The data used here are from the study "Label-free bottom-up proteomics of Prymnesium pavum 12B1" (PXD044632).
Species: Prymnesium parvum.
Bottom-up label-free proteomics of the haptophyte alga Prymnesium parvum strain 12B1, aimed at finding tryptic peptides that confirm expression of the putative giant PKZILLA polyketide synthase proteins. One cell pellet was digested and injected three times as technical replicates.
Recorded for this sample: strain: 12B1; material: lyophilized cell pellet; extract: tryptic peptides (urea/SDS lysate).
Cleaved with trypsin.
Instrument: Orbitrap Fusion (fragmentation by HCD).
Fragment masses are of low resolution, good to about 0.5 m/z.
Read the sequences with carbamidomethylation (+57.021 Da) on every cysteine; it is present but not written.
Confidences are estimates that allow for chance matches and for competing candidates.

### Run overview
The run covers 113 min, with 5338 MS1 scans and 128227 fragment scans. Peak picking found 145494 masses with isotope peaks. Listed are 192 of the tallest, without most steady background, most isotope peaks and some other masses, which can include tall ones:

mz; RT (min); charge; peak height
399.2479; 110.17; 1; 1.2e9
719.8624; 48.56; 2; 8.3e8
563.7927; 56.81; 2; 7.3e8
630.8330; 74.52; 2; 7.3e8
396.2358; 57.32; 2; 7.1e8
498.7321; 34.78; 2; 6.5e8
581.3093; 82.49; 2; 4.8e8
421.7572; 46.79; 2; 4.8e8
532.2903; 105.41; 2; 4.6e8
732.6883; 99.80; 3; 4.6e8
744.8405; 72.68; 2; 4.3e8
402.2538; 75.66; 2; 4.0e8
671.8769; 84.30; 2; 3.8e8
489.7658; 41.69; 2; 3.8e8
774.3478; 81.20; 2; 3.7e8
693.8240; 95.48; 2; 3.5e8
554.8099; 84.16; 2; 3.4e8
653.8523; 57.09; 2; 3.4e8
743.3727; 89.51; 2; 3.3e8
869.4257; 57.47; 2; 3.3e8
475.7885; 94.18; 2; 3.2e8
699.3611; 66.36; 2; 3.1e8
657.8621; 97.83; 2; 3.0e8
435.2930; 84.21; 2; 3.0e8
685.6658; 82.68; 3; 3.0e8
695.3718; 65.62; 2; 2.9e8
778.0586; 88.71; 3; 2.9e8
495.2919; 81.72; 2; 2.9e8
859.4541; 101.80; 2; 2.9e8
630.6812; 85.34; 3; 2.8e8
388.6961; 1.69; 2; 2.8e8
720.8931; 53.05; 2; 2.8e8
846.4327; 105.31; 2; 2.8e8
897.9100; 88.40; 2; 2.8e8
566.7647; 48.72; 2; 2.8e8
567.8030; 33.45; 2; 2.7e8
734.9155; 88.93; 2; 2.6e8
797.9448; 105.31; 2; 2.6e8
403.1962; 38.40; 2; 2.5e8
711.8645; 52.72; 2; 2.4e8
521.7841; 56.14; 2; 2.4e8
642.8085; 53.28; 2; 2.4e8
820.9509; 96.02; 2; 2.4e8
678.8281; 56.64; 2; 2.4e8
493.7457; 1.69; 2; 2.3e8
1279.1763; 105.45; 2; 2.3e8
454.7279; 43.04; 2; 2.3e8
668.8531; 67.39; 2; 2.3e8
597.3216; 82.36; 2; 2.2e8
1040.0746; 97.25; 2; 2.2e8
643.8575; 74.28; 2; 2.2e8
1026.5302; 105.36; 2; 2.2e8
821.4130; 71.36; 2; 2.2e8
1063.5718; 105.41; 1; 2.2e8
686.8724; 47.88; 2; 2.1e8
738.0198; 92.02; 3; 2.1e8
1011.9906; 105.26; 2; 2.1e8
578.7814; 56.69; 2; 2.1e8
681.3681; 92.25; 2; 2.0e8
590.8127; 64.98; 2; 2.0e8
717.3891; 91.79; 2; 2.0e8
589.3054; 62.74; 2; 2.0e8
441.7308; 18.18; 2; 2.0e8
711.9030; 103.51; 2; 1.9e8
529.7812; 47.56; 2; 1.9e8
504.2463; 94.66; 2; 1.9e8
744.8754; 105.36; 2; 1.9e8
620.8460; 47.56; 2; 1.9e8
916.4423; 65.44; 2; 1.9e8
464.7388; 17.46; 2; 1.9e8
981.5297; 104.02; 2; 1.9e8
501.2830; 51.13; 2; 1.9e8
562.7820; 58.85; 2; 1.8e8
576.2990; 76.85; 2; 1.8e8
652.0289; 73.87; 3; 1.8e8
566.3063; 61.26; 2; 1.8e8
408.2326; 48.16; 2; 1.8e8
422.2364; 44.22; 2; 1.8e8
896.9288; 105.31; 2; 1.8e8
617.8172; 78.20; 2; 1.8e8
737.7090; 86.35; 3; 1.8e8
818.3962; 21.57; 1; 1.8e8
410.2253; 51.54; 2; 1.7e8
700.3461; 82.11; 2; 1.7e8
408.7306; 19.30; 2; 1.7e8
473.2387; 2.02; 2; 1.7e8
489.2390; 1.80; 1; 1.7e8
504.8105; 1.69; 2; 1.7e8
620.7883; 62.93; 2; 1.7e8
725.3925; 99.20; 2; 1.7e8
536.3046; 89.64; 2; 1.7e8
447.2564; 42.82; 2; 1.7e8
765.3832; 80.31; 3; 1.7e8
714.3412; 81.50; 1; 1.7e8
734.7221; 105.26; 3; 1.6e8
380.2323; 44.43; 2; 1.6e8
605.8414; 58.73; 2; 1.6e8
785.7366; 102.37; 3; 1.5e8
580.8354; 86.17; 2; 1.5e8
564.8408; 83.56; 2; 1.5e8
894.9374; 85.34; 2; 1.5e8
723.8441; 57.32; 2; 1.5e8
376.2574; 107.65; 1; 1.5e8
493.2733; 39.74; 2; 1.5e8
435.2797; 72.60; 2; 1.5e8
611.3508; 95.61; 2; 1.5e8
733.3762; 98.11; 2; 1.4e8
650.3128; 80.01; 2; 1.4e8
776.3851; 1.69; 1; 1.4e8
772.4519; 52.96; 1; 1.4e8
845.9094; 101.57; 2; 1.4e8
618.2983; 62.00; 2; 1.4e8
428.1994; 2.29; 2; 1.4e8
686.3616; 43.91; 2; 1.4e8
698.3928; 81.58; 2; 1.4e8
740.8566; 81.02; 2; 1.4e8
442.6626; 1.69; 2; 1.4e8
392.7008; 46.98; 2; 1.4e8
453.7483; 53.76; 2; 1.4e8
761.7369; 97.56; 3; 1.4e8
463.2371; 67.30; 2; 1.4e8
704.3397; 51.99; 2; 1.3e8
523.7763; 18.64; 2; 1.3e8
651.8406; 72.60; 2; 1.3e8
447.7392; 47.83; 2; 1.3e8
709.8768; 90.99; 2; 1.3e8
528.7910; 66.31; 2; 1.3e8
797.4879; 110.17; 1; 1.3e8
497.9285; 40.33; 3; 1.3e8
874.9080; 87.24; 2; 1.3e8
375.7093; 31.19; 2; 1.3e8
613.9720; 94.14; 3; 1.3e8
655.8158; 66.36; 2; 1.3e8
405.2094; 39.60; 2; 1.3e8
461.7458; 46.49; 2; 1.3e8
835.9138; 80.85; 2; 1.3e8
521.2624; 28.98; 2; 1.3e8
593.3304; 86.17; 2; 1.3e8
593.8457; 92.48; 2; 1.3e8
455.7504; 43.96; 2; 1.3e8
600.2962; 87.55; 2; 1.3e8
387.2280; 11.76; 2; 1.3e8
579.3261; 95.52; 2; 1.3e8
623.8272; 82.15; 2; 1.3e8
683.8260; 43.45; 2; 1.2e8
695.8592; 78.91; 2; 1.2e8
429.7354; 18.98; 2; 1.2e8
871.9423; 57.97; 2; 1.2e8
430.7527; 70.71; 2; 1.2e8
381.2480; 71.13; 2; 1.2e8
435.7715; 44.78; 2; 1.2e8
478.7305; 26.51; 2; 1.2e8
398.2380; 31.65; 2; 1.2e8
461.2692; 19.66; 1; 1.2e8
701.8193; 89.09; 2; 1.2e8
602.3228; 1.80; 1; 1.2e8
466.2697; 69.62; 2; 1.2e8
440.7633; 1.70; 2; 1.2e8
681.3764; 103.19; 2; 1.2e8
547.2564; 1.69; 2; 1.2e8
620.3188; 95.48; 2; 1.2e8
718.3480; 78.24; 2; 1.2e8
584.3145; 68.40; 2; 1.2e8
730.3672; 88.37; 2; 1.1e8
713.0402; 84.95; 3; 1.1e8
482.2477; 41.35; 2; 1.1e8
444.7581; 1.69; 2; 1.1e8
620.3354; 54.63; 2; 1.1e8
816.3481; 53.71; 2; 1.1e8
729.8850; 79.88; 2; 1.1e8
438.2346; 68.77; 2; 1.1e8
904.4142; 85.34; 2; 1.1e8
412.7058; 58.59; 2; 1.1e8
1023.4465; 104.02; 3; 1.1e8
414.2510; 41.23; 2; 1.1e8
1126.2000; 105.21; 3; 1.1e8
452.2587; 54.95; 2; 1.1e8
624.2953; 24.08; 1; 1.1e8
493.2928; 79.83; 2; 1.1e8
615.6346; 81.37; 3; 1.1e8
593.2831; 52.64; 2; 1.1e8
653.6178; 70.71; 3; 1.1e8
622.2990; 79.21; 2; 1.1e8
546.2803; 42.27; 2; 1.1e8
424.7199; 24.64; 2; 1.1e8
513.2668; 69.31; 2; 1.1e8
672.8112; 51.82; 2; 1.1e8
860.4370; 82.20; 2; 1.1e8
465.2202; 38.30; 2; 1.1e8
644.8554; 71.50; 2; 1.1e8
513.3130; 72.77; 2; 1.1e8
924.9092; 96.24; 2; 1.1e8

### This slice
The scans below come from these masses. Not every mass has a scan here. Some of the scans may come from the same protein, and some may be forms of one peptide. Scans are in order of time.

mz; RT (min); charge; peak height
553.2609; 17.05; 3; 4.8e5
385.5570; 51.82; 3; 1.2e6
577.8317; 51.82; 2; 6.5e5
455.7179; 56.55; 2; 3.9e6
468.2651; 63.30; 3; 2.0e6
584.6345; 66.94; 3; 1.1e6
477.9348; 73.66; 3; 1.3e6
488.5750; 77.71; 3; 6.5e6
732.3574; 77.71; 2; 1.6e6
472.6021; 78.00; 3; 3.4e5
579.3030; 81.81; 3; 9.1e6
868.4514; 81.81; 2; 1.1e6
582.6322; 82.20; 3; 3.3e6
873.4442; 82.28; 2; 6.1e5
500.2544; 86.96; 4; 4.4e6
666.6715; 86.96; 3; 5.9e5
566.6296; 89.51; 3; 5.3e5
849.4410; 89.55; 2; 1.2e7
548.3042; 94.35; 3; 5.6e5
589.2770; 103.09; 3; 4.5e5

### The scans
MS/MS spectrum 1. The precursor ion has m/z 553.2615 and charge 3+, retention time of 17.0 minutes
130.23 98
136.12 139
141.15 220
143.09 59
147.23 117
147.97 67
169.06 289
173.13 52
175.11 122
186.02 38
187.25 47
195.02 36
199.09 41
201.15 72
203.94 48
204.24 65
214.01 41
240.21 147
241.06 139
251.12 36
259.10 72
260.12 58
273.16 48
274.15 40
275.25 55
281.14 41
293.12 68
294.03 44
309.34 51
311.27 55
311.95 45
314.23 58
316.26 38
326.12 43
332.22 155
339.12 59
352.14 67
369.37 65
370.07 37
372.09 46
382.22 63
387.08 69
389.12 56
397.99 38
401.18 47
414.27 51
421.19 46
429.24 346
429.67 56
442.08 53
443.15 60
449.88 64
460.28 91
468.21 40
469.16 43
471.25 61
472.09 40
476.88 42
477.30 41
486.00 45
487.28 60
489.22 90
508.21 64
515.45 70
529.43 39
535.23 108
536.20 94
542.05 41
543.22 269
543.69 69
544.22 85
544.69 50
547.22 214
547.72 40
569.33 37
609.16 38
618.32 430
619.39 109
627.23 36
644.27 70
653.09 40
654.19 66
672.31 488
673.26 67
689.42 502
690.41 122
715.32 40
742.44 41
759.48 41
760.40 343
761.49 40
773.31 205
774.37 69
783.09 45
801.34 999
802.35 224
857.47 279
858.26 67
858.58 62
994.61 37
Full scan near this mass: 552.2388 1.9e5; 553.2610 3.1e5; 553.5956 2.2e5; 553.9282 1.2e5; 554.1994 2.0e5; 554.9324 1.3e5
Suggested sequence: GRAEEEEPAAASQGAGK
How sure: 0.99
Peak identities: 147.23 -> y1+, 204.24 -> y2+, 275.25 -> y3+, 314.23 -> y4-H2O+, 332.22 -> y4+, 414.27 -> b4+, 429.24 -> y10++, 460.28 -> y5+, 543.22 -> b5+, 547.22 -> y6+ or b11-H2O++, 618.32 -> y7+, 619.39 -> y7+ iso1, 672.31 -> b6+, 673.26 -> b6+ iso1, 689.42 -> y8+, 690.41 -> y8+ iso1, 760.40 -> y9+, 761.49 -> y9+ iso1, 773.31 -> a7+, 801.34 -> b7+, 802.35 -> b7+ iso1, 857.47 -> y10+

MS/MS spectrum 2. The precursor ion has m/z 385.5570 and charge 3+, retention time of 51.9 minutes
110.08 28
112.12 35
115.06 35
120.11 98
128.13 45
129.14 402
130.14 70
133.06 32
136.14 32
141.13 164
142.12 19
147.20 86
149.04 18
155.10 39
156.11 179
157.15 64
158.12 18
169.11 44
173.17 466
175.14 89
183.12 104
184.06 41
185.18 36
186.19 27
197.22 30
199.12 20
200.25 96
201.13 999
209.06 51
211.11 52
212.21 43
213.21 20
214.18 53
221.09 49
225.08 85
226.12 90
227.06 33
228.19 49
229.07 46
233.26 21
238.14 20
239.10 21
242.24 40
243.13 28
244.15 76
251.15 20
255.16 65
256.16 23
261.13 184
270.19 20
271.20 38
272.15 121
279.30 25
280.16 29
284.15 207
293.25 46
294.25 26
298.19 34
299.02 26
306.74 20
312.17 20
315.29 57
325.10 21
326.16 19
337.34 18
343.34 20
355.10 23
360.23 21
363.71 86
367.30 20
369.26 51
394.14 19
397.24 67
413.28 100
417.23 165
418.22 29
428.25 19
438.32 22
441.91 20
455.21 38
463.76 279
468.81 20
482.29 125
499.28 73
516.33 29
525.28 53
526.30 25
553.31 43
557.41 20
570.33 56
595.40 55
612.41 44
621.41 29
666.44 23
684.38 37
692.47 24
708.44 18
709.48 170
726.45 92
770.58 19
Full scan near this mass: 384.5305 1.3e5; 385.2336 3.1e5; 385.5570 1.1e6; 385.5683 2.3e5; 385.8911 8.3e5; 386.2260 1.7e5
Suggested sequence: DITVNIARPR
How sure: 0.99
Peak identities: 175.14 -> y1+, 201.13 -> a2+, 272.15 -> y2+, 363.71 -> y6++, 413.28 -> y7++, 463.76 -> y8++, 499.28 -> y4+, 612.41 -> y5+, 709.48 -> b7-H2O+ or y6-NH3+, 726.45 -> y6+

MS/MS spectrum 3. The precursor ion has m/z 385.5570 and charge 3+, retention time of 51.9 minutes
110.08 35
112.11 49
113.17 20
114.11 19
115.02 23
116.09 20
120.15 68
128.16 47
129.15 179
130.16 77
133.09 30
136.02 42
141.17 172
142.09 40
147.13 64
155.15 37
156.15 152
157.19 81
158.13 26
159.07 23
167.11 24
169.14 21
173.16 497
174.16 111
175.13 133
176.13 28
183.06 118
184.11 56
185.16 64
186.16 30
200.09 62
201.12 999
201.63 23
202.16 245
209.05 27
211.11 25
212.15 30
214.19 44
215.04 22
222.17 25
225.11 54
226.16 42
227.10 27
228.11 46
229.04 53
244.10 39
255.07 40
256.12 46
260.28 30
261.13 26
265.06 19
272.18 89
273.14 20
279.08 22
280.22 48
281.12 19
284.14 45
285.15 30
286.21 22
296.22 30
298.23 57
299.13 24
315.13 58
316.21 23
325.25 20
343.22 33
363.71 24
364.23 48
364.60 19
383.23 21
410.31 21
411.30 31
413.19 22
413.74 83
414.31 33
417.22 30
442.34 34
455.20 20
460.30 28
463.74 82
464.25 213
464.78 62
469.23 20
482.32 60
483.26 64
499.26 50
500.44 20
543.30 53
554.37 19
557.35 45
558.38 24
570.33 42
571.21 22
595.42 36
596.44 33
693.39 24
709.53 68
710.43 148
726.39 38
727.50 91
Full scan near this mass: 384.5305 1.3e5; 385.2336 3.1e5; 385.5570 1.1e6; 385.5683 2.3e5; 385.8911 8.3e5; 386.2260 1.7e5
The same precursor as scan 2 and at about the same time. Recurring here: scan 2's y1+, y2+, y4+, y6+, y7++ and y8++.
Suggested sequence: DITVNIARPR
How sure: 0.98
Peak identities: 175.13 -> y1+, 201.12 -> a2+, 229.04 -> b2+, 272.18 -> y2+, 413.74 -> y7++, 464.25 -> y8++, 499.26 -> y4+, 500.44 -> y4+ iso1, 543.30 -> b5+, 726.39 -> y6+, 727.50 -> b7+

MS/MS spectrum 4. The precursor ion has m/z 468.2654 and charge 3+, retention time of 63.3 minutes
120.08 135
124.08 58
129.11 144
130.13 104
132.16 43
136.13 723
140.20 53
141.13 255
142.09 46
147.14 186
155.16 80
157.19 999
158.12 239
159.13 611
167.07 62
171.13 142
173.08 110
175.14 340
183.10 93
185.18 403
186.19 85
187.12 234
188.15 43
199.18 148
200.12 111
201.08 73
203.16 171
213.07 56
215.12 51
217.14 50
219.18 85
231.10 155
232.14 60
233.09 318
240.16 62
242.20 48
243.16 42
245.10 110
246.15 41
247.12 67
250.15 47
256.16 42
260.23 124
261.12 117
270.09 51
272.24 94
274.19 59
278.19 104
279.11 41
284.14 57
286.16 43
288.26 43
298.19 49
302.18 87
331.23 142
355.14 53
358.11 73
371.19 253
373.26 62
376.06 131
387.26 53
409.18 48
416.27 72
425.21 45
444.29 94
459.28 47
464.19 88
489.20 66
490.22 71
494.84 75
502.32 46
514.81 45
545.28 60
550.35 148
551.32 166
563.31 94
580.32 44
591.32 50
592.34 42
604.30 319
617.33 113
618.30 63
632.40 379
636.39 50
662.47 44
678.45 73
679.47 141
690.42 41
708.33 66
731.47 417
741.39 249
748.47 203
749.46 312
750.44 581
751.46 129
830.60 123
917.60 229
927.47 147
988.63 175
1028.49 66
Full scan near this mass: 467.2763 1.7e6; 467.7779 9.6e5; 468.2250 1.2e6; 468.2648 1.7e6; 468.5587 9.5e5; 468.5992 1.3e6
Suggested sequence: LATEASVVSELKR
How sure: 0.99
Peak identities: 157.19 -> a2+, 175.14 -> y1+, 185.18 -> b2+, 459.28 -> y8++, 545.28 -> y4+, 632.40 -> y5+, 731.47 -> y6+, 830.60 -> y7+, 917.60 -> y8+, 988.63 -> y9+

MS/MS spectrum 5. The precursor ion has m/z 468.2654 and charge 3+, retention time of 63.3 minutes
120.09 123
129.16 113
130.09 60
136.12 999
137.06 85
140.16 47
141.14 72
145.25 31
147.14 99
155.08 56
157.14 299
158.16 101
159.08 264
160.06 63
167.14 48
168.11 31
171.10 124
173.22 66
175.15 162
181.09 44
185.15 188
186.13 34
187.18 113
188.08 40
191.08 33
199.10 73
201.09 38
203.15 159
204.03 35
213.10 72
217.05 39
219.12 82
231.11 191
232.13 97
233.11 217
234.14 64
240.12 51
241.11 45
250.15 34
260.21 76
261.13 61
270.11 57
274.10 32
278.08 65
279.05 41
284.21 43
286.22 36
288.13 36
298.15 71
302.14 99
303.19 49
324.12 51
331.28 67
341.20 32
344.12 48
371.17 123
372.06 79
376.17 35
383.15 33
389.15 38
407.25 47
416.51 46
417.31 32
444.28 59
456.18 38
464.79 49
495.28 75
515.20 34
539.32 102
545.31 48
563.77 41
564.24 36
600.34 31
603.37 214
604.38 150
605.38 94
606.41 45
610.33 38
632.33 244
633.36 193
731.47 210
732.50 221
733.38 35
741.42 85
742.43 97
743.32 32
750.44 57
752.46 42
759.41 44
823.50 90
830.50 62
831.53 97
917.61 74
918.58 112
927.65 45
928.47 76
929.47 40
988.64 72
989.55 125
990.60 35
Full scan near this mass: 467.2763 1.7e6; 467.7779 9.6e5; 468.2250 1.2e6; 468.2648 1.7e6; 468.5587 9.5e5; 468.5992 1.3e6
Same precursor as scan 4 and at about the same time. Shared peaks include scan 4's b2+, y1+, y4+, y5+, y6+, y7+, y8+ and y9+.
Suggested sequence: LATEASVVSELKR
How sure: 0.99
Peak identities: 157.14 -> a2+ or y1-H2O+, 175.15 -> y1+, 185.15 -> b2+, 545.31 -> y4+, 632.33 -> y5+, 731.47 -> y6+, 830.50 -> y7+, 917.61 -> y8+, 988.64 -> y9+

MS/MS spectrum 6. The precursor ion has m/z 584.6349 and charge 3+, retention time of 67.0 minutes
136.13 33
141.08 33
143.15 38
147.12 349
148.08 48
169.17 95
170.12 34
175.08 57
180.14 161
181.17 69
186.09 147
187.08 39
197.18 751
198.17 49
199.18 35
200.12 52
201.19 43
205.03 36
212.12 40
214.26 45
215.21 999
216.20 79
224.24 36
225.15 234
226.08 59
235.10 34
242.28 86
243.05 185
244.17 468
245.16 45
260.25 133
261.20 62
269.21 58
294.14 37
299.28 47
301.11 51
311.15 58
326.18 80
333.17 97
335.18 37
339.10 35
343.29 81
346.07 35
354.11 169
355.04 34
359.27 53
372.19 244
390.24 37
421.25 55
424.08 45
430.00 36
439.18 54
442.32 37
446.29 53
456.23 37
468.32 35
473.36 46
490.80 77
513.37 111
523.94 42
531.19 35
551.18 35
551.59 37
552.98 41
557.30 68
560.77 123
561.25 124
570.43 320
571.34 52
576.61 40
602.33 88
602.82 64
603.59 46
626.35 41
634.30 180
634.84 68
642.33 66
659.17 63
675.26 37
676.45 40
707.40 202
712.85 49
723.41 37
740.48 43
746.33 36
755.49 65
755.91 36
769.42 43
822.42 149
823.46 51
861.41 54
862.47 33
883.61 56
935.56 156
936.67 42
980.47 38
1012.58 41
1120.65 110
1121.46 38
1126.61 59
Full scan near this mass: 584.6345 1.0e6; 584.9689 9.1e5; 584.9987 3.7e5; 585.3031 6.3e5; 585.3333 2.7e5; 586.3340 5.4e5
Suggested sequence: EIEIM(ox)GQIDHPNVIK
How sure: 0.99
Peak identities: 147.12 -> y1+, 180.14 -> y3++, 215.21 -> a2+, 225.15 -> b2-H2O+, 242.28 -> y2-H2O+, 243.05 -> b2+, 260.25 -> y2+, 354.11 -> b3-H2O+ or y6++, 359.27 -> y3+, 372.19 -> b3+, 473.36 -> y4+, 561.25 -> y10++, 570.43 -> y5+, 571.34 -> y5+ iso1, 634.30 -> y11++, 707.40 -> y6+, 755.49 -> y13++, 822.42 -> y7+, 823.46 -> y7+ iso1, 935.56 -> y8+, 936.67 -> y8+ iso1, 1120.65 -> y10+, 1121.46 -> y10+ iso1

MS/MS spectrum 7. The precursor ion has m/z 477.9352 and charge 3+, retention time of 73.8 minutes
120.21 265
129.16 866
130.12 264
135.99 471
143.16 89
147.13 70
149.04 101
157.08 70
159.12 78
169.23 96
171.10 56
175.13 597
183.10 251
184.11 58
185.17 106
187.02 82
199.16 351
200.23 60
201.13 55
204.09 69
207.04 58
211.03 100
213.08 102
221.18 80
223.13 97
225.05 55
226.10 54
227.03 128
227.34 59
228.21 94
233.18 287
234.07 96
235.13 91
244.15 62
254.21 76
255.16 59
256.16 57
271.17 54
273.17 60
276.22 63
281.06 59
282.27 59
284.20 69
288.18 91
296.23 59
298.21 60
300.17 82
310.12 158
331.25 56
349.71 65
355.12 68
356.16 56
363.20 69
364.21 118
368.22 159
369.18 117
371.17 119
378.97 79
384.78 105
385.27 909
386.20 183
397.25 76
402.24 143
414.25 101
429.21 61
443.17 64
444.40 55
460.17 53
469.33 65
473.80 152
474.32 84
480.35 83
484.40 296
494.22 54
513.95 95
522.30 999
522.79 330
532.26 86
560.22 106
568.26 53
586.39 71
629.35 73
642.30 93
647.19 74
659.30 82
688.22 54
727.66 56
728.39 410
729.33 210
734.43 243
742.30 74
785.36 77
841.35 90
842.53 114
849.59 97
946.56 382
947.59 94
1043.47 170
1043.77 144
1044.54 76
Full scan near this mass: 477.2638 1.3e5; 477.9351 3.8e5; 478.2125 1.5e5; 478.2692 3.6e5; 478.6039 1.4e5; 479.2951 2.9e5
Suggested sequence: IFKPPDSYVPIR
How sure: 0.99
Peak identities: 120.21 -> imm F, 135.99 -> imm Y, 157.08 -> y1-H2O+, 175.13 -> y1+, 233.18 -> a2+, 271.17 -> y2-NH3+, 288.18 -> y2+, 349.71 -> b6++, 371.17 -> b3-H2O+, 385.27 -> y3+, 386.20 -> y3+ iso1, 469.33 -> b4-NH3+, 473.80 -> y8++, 484.40 -> y4+, 522.30 -> y9++, 586.39 -> y10++, 734.43 -> y6+, 785.36 -> b7+, 849.59 -> y7+, 946.56 -> y8+, 947.59 -> y8+ iso1, 1043.47 -> y9+

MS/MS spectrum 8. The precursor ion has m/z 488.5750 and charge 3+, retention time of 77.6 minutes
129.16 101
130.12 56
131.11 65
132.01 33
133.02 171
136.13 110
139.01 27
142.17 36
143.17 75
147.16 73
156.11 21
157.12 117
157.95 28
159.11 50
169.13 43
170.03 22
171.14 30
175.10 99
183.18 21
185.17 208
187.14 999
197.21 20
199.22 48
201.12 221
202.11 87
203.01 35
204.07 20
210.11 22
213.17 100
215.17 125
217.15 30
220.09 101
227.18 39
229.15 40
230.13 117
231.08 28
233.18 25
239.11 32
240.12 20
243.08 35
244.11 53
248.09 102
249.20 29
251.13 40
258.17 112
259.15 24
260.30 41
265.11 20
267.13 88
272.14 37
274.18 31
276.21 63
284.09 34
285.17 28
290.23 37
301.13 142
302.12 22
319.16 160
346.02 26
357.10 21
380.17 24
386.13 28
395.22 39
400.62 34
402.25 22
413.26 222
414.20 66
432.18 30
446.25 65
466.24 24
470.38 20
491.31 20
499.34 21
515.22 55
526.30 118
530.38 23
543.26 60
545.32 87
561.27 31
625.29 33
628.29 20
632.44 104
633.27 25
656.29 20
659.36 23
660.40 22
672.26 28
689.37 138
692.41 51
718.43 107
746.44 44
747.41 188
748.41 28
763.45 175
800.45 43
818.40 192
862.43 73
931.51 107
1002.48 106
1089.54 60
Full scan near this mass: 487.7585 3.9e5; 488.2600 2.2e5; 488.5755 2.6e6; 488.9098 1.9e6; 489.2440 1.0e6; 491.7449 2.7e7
Suggested sequence: TLCSALEYLHEK
How sure: 0.99
Peak identities: 129.16 -> y1-H2O+, 136.13 -> imm Y, 147.16 -> y1+, 187.14 -> a2+, 197.21 -> b2-H2O+, 215.17 -> b2+, 258.17 -> y2-H2O+, 276.21 -> y2+, 395.22 -> y3-H2O+, 413.26 -> y3+, 414.20 -> y3+ iso1, 466.24 -> y7++, 515.22 -> b5-H2O+, 526.30 -> y4+, 545.32 -> y9++, 625.29 -> y10++, 628.29 -> b6-H2O+, 659.36 -> b11++, 689.37 -> y5+, 818.40 -> y6+, 931.51 -> y7+, 1002.48 -> y8+, 1089.54 -> y9+

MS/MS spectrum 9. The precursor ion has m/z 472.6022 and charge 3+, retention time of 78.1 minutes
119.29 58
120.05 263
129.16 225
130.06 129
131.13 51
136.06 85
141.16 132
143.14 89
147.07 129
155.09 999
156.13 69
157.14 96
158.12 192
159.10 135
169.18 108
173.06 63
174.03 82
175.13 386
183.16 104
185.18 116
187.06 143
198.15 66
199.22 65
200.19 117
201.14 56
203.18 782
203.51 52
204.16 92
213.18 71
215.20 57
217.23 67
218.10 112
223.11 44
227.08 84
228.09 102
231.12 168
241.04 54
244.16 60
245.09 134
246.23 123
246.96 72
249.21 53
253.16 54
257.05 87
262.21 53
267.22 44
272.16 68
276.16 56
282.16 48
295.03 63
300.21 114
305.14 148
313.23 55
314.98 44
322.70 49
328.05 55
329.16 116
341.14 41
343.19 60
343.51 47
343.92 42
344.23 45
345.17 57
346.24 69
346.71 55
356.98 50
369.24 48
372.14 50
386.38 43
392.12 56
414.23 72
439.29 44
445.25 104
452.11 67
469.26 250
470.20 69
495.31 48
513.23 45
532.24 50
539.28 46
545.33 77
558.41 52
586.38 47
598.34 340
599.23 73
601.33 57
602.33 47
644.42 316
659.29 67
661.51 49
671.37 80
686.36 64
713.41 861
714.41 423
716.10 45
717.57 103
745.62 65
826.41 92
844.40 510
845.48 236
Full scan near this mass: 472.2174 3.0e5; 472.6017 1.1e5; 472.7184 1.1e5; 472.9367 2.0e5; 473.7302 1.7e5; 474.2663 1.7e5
Suggested sequence: unidentified

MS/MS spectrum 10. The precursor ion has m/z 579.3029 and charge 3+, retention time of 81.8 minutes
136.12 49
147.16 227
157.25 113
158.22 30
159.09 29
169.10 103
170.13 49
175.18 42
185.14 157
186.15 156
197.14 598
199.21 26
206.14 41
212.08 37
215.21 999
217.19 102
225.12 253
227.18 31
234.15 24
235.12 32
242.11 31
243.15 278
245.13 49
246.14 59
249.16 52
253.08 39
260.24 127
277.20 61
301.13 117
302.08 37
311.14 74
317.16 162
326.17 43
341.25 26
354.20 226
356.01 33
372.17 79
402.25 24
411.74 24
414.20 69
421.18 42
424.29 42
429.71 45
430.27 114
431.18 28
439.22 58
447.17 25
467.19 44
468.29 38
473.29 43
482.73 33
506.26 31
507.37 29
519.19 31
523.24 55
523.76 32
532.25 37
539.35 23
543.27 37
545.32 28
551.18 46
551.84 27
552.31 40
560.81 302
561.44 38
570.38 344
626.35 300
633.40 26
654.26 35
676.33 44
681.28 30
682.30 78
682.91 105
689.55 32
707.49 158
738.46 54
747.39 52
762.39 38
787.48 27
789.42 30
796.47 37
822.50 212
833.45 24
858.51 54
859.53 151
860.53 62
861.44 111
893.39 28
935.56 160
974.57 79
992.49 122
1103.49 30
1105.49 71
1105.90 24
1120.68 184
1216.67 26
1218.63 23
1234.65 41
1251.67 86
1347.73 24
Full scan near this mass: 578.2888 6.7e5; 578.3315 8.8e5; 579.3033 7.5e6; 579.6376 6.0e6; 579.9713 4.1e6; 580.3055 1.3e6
Against scan 6, the neutral mass is about 16.00 Da lighter. The peaks in common include scan 6's y2+, y4+, y5+, y6+, y7+, y8+, y10+ and y10++. Moved by the same mass, divided by the ion's charge: that scan's y11++ to 626.35, y13++ to 747.39.
Suggested sequence: EIEIMGQIDHPNVIK
How sure: 0.99
Peak identities: 147.16 -> y1+, 215.21 -> a2+, 225.12 -> b2-H2O+, 243.15 -> b2+, 260.24 -> y2+, 341.25 -> y3-H2O+, 354.20 -> b3-H2O+, 372.17 -> b3+, 411.74 -> y7++, 473.29 -> y4+, 560.81 -> y10++, 570.38 -> y5+, 626.35 -> y11++, 682.91 -> y12++, 707.49 -> y6+, 747.39 -> y13++, 822.50 -> y7+, 935.56 -> y8+, 1120.68 -> y10+, 1251.67 -> y11+

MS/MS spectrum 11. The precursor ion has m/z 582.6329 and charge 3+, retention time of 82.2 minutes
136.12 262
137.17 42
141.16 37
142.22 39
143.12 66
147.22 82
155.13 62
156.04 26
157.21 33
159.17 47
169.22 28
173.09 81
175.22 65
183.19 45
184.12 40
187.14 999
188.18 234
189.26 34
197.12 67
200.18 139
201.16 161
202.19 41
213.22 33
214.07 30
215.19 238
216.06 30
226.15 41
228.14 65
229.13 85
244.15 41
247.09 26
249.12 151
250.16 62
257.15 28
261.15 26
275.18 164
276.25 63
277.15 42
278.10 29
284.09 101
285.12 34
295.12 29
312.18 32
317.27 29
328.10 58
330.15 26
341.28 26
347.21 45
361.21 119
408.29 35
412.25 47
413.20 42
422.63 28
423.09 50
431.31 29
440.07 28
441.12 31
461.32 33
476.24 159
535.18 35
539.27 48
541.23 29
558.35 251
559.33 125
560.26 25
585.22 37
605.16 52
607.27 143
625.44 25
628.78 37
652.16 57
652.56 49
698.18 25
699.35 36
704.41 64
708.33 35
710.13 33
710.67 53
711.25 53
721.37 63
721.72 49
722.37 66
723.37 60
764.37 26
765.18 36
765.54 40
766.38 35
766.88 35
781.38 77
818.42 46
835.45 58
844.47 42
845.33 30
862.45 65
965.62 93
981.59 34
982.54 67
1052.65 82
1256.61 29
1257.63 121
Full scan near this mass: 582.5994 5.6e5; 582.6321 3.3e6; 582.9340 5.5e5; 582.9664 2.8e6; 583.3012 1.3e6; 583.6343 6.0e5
Suggested sequence: TILYGGCFIYPADKK
How sure: 0.99
Peak identities: 136.12 -> imm Y, 147.22 -> y1+, 187.14 -> a2+, 215.19 -> b2+, 275.18 -> y2+, 361.21 -> y6++, 461.32 -> y4+, 558.35 -> y5+, 721.37 -> y6+, 981.59 -> y8+

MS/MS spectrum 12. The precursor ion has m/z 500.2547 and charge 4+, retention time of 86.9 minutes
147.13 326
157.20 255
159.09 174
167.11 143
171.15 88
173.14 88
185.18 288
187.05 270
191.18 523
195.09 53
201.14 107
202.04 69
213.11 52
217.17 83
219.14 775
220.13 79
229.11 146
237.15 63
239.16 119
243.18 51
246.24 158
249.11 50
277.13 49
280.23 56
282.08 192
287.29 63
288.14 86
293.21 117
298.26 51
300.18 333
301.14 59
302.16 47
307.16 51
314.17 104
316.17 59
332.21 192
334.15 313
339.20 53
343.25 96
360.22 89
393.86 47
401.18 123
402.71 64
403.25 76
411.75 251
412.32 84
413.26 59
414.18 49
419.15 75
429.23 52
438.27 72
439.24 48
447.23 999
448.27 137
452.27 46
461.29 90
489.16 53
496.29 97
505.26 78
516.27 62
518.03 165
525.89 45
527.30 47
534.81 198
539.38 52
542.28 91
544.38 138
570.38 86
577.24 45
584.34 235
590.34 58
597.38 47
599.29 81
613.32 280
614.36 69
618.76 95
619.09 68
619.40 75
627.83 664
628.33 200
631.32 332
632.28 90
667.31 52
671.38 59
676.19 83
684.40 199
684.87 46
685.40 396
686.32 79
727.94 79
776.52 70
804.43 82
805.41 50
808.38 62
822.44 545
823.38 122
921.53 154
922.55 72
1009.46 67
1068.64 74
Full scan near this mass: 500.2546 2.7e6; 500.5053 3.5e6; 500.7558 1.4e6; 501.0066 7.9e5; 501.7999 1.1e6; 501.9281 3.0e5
Suggested sequence: FALDPSLGEFVHTHSNVK
How sure: 0.99
Peak identities: 147.13 -> y1+, 191.18 -> a2+, 201.14 -> b2-H2O+, 219.14 -> b2+, 246.24 -> y2+, 314.17 -> b3-H2O+, 332.21 -> b3+, 343.25 -> y3-NH3+ or y6++, 360.22 -> y3+, 411.75 -> y7++, 447.23 -> y4+ or b4+, 461.29 -> y8++, 518.03 -> y14+++ or b14+++, 534.81 -> y9++, 539.38 -> b10++, 544.38 -> b5+, 584.34 -> y5+, 599.29 -> y10++, 613.32 -> b6-H2O+, 614.36 -> b6-H2O+ iso1, 627.83 -> y11++, 631.32 -> b6+, 632.28 -> b6+ iso1, 684.40 -> y12++, 685.40 -> y6+, 686.32 -> y6+ iso1, 727.94 -> y13++, 804.43 -> y7-H2O+, 822.44 -> y7+, 823.38 -> y7+ iso1, 921.53 -> y8+, 922.55 -> y8+ iso1, 1068.64 -> y9+

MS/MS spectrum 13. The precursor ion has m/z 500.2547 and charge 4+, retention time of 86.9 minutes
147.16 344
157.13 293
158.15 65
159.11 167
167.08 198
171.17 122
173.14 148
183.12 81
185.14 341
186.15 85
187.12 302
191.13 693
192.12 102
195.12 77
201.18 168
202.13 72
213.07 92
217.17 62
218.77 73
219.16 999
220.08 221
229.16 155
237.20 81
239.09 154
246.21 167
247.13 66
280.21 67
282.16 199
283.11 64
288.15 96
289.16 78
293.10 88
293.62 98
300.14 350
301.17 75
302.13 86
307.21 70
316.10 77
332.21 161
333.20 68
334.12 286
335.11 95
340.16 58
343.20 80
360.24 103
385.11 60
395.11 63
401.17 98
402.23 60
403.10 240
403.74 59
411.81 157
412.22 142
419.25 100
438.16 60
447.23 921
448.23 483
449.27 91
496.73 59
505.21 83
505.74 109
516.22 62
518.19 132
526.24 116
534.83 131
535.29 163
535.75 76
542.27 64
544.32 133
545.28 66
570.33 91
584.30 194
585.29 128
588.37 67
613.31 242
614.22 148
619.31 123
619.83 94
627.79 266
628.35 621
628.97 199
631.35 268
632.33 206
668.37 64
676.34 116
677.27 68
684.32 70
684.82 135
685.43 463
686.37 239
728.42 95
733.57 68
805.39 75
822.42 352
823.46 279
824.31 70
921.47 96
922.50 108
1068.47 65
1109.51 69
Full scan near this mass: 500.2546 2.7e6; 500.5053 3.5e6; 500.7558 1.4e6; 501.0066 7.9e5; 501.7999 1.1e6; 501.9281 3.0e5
The same precursor as scan 12 and at about the same time. Shared peaks include scan 12's y6+, y7+, y7++, y8+, y9+, y9++, y11++ and y12++.
Suggested sequence: FALDPSLGEFVHTHSNVK
How sure: 0.99
Peak identities: 147.16 -> y1+, 191.13 -> a2+, 219.16 -> b2+, 229.16 -> y2-NH3+, 246.21 -> y2+, 332.21 -> b3+, 360.24 -> y3+, 411.81 -> y7++, 419.25 -> a4+ or y11+++, 447.23 -> y4+ or b4+, 518.19 -> y14+++ or b14+++, 526.24 -> b5-H2O+, 534.83 -> y9++, 544.32 -> b5+, 584.30 -> y5+, 613.31 -> b6-H2O+, 627.79 -> y11++, 631.35 -> b6+, 668.37 -> y6-NH3+, 684.32 -> y12++, 685.43 -> y6+, 686.37 -> y6+ iso1, 805.39 -> y7-NH3+, 822.42 -> y7+, 921.47 -> y8+, 1068.47 -> y9+

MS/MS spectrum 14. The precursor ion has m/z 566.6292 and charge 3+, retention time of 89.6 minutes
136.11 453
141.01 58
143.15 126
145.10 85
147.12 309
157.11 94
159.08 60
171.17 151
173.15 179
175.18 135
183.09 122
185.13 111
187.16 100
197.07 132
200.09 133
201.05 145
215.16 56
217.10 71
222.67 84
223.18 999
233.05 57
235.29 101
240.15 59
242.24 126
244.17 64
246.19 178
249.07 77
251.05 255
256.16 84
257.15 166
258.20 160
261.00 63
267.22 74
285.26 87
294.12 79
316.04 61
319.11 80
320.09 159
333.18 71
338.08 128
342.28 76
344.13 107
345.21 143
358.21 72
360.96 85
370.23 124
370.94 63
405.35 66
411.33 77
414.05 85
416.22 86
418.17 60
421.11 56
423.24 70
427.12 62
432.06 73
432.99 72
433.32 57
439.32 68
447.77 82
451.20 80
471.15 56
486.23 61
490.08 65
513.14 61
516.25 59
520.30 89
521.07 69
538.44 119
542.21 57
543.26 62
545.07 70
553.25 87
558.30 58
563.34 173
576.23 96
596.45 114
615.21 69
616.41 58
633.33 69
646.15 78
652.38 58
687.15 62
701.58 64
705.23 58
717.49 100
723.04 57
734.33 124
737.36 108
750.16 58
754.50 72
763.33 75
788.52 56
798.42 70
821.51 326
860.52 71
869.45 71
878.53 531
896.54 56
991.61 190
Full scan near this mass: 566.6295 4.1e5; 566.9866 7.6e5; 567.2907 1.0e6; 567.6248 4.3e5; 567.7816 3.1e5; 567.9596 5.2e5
Suggested sequence: SYSIGAQLGSGNFAVVK
How sure: 0.99
Peak identities: 136.11 -> imm Y, 147.12 -> y1+, 173.15 -> y3++, 223.18 -> a2+, 233.05 -> b2-H2O+, 246.19 -> y2+, 251.05 -> b2+, 320.09 -> b3-H2O+, 338.08 -> b3+, 345.21 -> y3+, 416.22 -> y4+, 451.20 -> b4+, 563.34 -> y5+, 734.33 -> y7+, 821.51 -> y8+, 878.53 -> y9+, 991.61 -> y10+

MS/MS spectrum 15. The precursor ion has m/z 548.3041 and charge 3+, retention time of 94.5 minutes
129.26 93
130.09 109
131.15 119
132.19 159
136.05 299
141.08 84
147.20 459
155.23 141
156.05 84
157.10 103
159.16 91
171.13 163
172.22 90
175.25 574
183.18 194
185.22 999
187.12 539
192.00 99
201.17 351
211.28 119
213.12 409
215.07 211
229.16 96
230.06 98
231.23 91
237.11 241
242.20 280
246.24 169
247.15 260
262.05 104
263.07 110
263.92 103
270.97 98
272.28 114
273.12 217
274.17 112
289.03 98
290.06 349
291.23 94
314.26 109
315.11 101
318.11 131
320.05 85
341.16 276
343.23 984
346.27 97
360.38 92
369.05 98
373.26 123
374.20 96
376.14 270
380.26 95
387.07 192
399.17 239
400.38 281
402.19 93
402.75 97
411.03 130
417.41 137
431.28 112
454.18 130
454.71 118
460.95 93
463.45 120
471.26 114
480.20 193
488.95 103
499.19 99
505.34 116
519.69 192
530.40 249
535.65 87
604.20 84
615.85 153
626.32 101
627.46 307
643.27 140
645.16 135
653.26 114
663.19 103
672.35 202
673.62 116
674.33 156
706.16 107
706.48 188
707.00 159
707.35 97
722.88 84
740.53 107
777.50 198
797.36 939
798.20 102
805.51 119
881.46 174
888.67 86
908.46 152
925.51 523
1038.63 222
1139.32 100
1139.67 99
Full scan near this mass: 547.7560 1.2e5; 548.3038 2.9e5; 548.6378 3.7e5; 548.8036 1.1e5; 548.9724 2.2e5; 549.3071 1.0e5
Suggested sequence: VLQYTLQGLFHPAR
How sure: 0.99
Peak identities: 136.05 -> imm Y, 175.25 -> y1+, 185.22 -> a2+, 213.12 -> b2+, 246.24 -> y2+, 341.16 -> b3+, 343.23 -> y3+, 399.17 -> y7++, 463.45 -> y8++, 480.20 -> y4+, 627.46 -> y5+, 740.53 -> y6+, 797.36 -> y7+, 798.20 -> y7+ iso1, 925.51 -> y8+, 1038.63 -> y9+, 1139.67 -> y10+

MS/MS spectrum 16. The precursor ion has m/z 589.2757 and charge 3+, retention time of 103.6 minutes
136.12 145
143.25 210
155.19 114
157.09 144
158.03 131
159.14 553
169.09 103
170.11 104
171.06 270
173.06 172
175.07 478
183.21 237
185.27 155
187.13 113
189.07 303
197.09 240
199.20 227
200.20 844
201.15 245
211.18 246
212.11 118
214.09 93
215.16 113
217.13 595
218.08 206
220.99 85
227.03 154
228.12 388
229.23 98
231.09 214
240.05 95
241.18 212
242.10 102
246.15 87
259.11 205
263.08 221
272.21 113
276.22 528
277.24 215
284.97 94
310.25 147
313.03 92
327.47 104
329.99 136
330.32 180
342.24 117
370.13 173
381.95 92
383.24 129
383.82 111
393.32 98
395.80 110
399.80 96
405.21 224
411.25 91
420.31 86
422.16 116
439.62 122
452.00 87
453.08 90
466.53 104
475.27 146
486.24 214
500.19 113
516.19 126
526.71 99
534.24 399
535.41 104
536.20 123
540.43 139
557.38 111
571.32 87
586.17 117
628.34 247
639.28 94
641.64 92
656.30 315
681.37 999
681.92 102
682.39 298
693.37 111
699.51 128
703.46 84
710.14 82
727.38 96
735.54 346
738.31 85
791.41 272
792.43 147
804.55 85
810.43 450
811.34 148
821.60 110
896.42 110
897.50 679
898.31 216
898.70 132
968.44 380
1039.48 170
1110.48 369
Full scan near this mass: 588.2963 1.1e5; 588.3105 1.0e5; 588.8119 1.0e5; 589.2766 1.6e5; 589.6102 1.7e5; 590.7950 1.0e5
Suggested sequence: NLEEAVAAASEFEETR
How sure: 0.99
Peak identities: 157.09 -> y1-H2O+, 175.07 -> y1+, 200.20 -> a2+, 228.12 -> b2+, 259.11 -> y2-NH3+, 276.22 -> y2+, 399.80 -> b8++, 405.21 -> y3+, 486.24 -> b4+, 534.24 -> y4+, 535.41 -> y4+ iso1, 628.34 -> a6+, 639.28 -> b6-NH3+, 656.30 -> b6+, 681.37 -> y5+ or b13++, 727.38 -> b7+, 810.43 -> y6+, 811.34 -> y6+ iso1, 897.50 -> y7+, 898.31 -> y7+ iso1, 968.44 -> y8+, 1039.48 -> y9+, 1110.48 -> y10+

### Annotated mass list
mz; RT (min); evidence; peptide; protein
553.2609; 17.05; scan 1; GRAEEEEPAAASQGAGK; Centrosomal protein of 19 kDa (A0AB34JI83)
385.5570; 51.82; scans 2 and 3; DITVNIARPR; RRM domain-containing protein (A0AB34JX08)
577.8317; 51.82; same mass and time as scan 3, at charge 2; DITVNIARPR; RRM domain-containing protein (A0AB34JX08)
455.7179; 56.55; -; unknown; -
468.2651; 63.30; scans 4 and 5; LATEASVVSELKR; Myosin motor domain-containing protein (A0AB34J8H1)
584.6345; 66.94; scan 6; EIEIM(ox)GQIDHPNVIK; Protein kinase domain-containing protein (A0AB34K279)
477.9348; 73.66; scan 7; IFKPPDSYVPIR; TOG domain-containing protein (A0AB34JNA8)
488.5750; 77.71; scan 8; TLCSALEYLHEK; Protein kinase domain-containing protein (A0AB34K279)
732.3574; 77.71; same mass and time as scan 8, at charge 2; TLCSALEYLHEK; Protein kinase domain-containing protein (A0AB34K279)
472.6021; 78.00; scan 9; unknown; -
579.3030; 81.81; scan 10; EIEIMGQIDHPNVIK; Protein kinase domain-containing protein (A0AB34K279)
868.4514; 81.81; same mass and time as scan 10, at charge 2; EIEIMGQIDHPNVIK; Protein kinase domain-containing protein (A0AB34K279)
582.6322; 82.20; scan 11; TILYGGCFIYPADKK; Fructose-1,6-bisphosphatase, cytosolic (A0AB34JBB3)
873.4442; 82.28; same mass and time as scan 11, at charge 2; TILYGGCFIYPADKK; Fructose-1,6-bisphosphatase, cytosolic (A0AB34JBB3)
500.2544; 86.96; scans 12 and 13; FALDPSLGEFVHTHSNVK; Fructose-1,6-bisphosphatase, cytosolic (A0AB34JBB3)
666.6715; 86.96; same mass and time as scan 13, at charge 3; FALDPSLGEFVHTHSNVK; Fructose-1,6-bisphosphatase, cytosolic (A0AB34JBB3)
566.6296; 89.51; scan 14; SYSIGAQLGSGNFAVVK; Protein kinase domain-containing protein (A0AB34K279)
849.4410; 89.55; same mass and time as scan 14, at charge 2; SYSIGAQLGSGNFAVVK; Protein kinase domain-containing protein (A0AB34K279)
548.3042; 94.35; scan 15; VLQYTLQGLFHPAR; TOG domain-containing protein (A0AB34JNA8)
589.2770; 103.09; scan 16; NLEEAVAAASEFEETR; Myosin motor domain-containing protein (A0AB34J8H1)

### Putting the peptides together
- Scans 4, 5 and 16: 2 peptides of Myosin motor domain-containing protein (AB1Y20_003988, A0AB34J8H1). These scans cover residues 2213-2225 and 3567-3582 of its 3960 residues.
- Scans 6, 8, 10 and 14: 3 peptides of Protein kinase domain-containing protein (AB1Y20_015708, A0AB34K279). These scans cover residues 12-28, 58-72 and 116-127 of its 312 residues.
- Scans 7 and 15: 2 peptides of TOG domain-containing protein (AB1Y20_017393, A0AB34JNA8). These scans cover residues 528-539 and 1364-1377 of its 1422 residues.
- Scans 11, 12 and 13: 2 peptides of Fructose-1,6-bisphosphatase, cytosolic (AB1Y20_002302, A0AB34JBB3). These scans cover residues 188-205 and 256-270 of its 341 residues.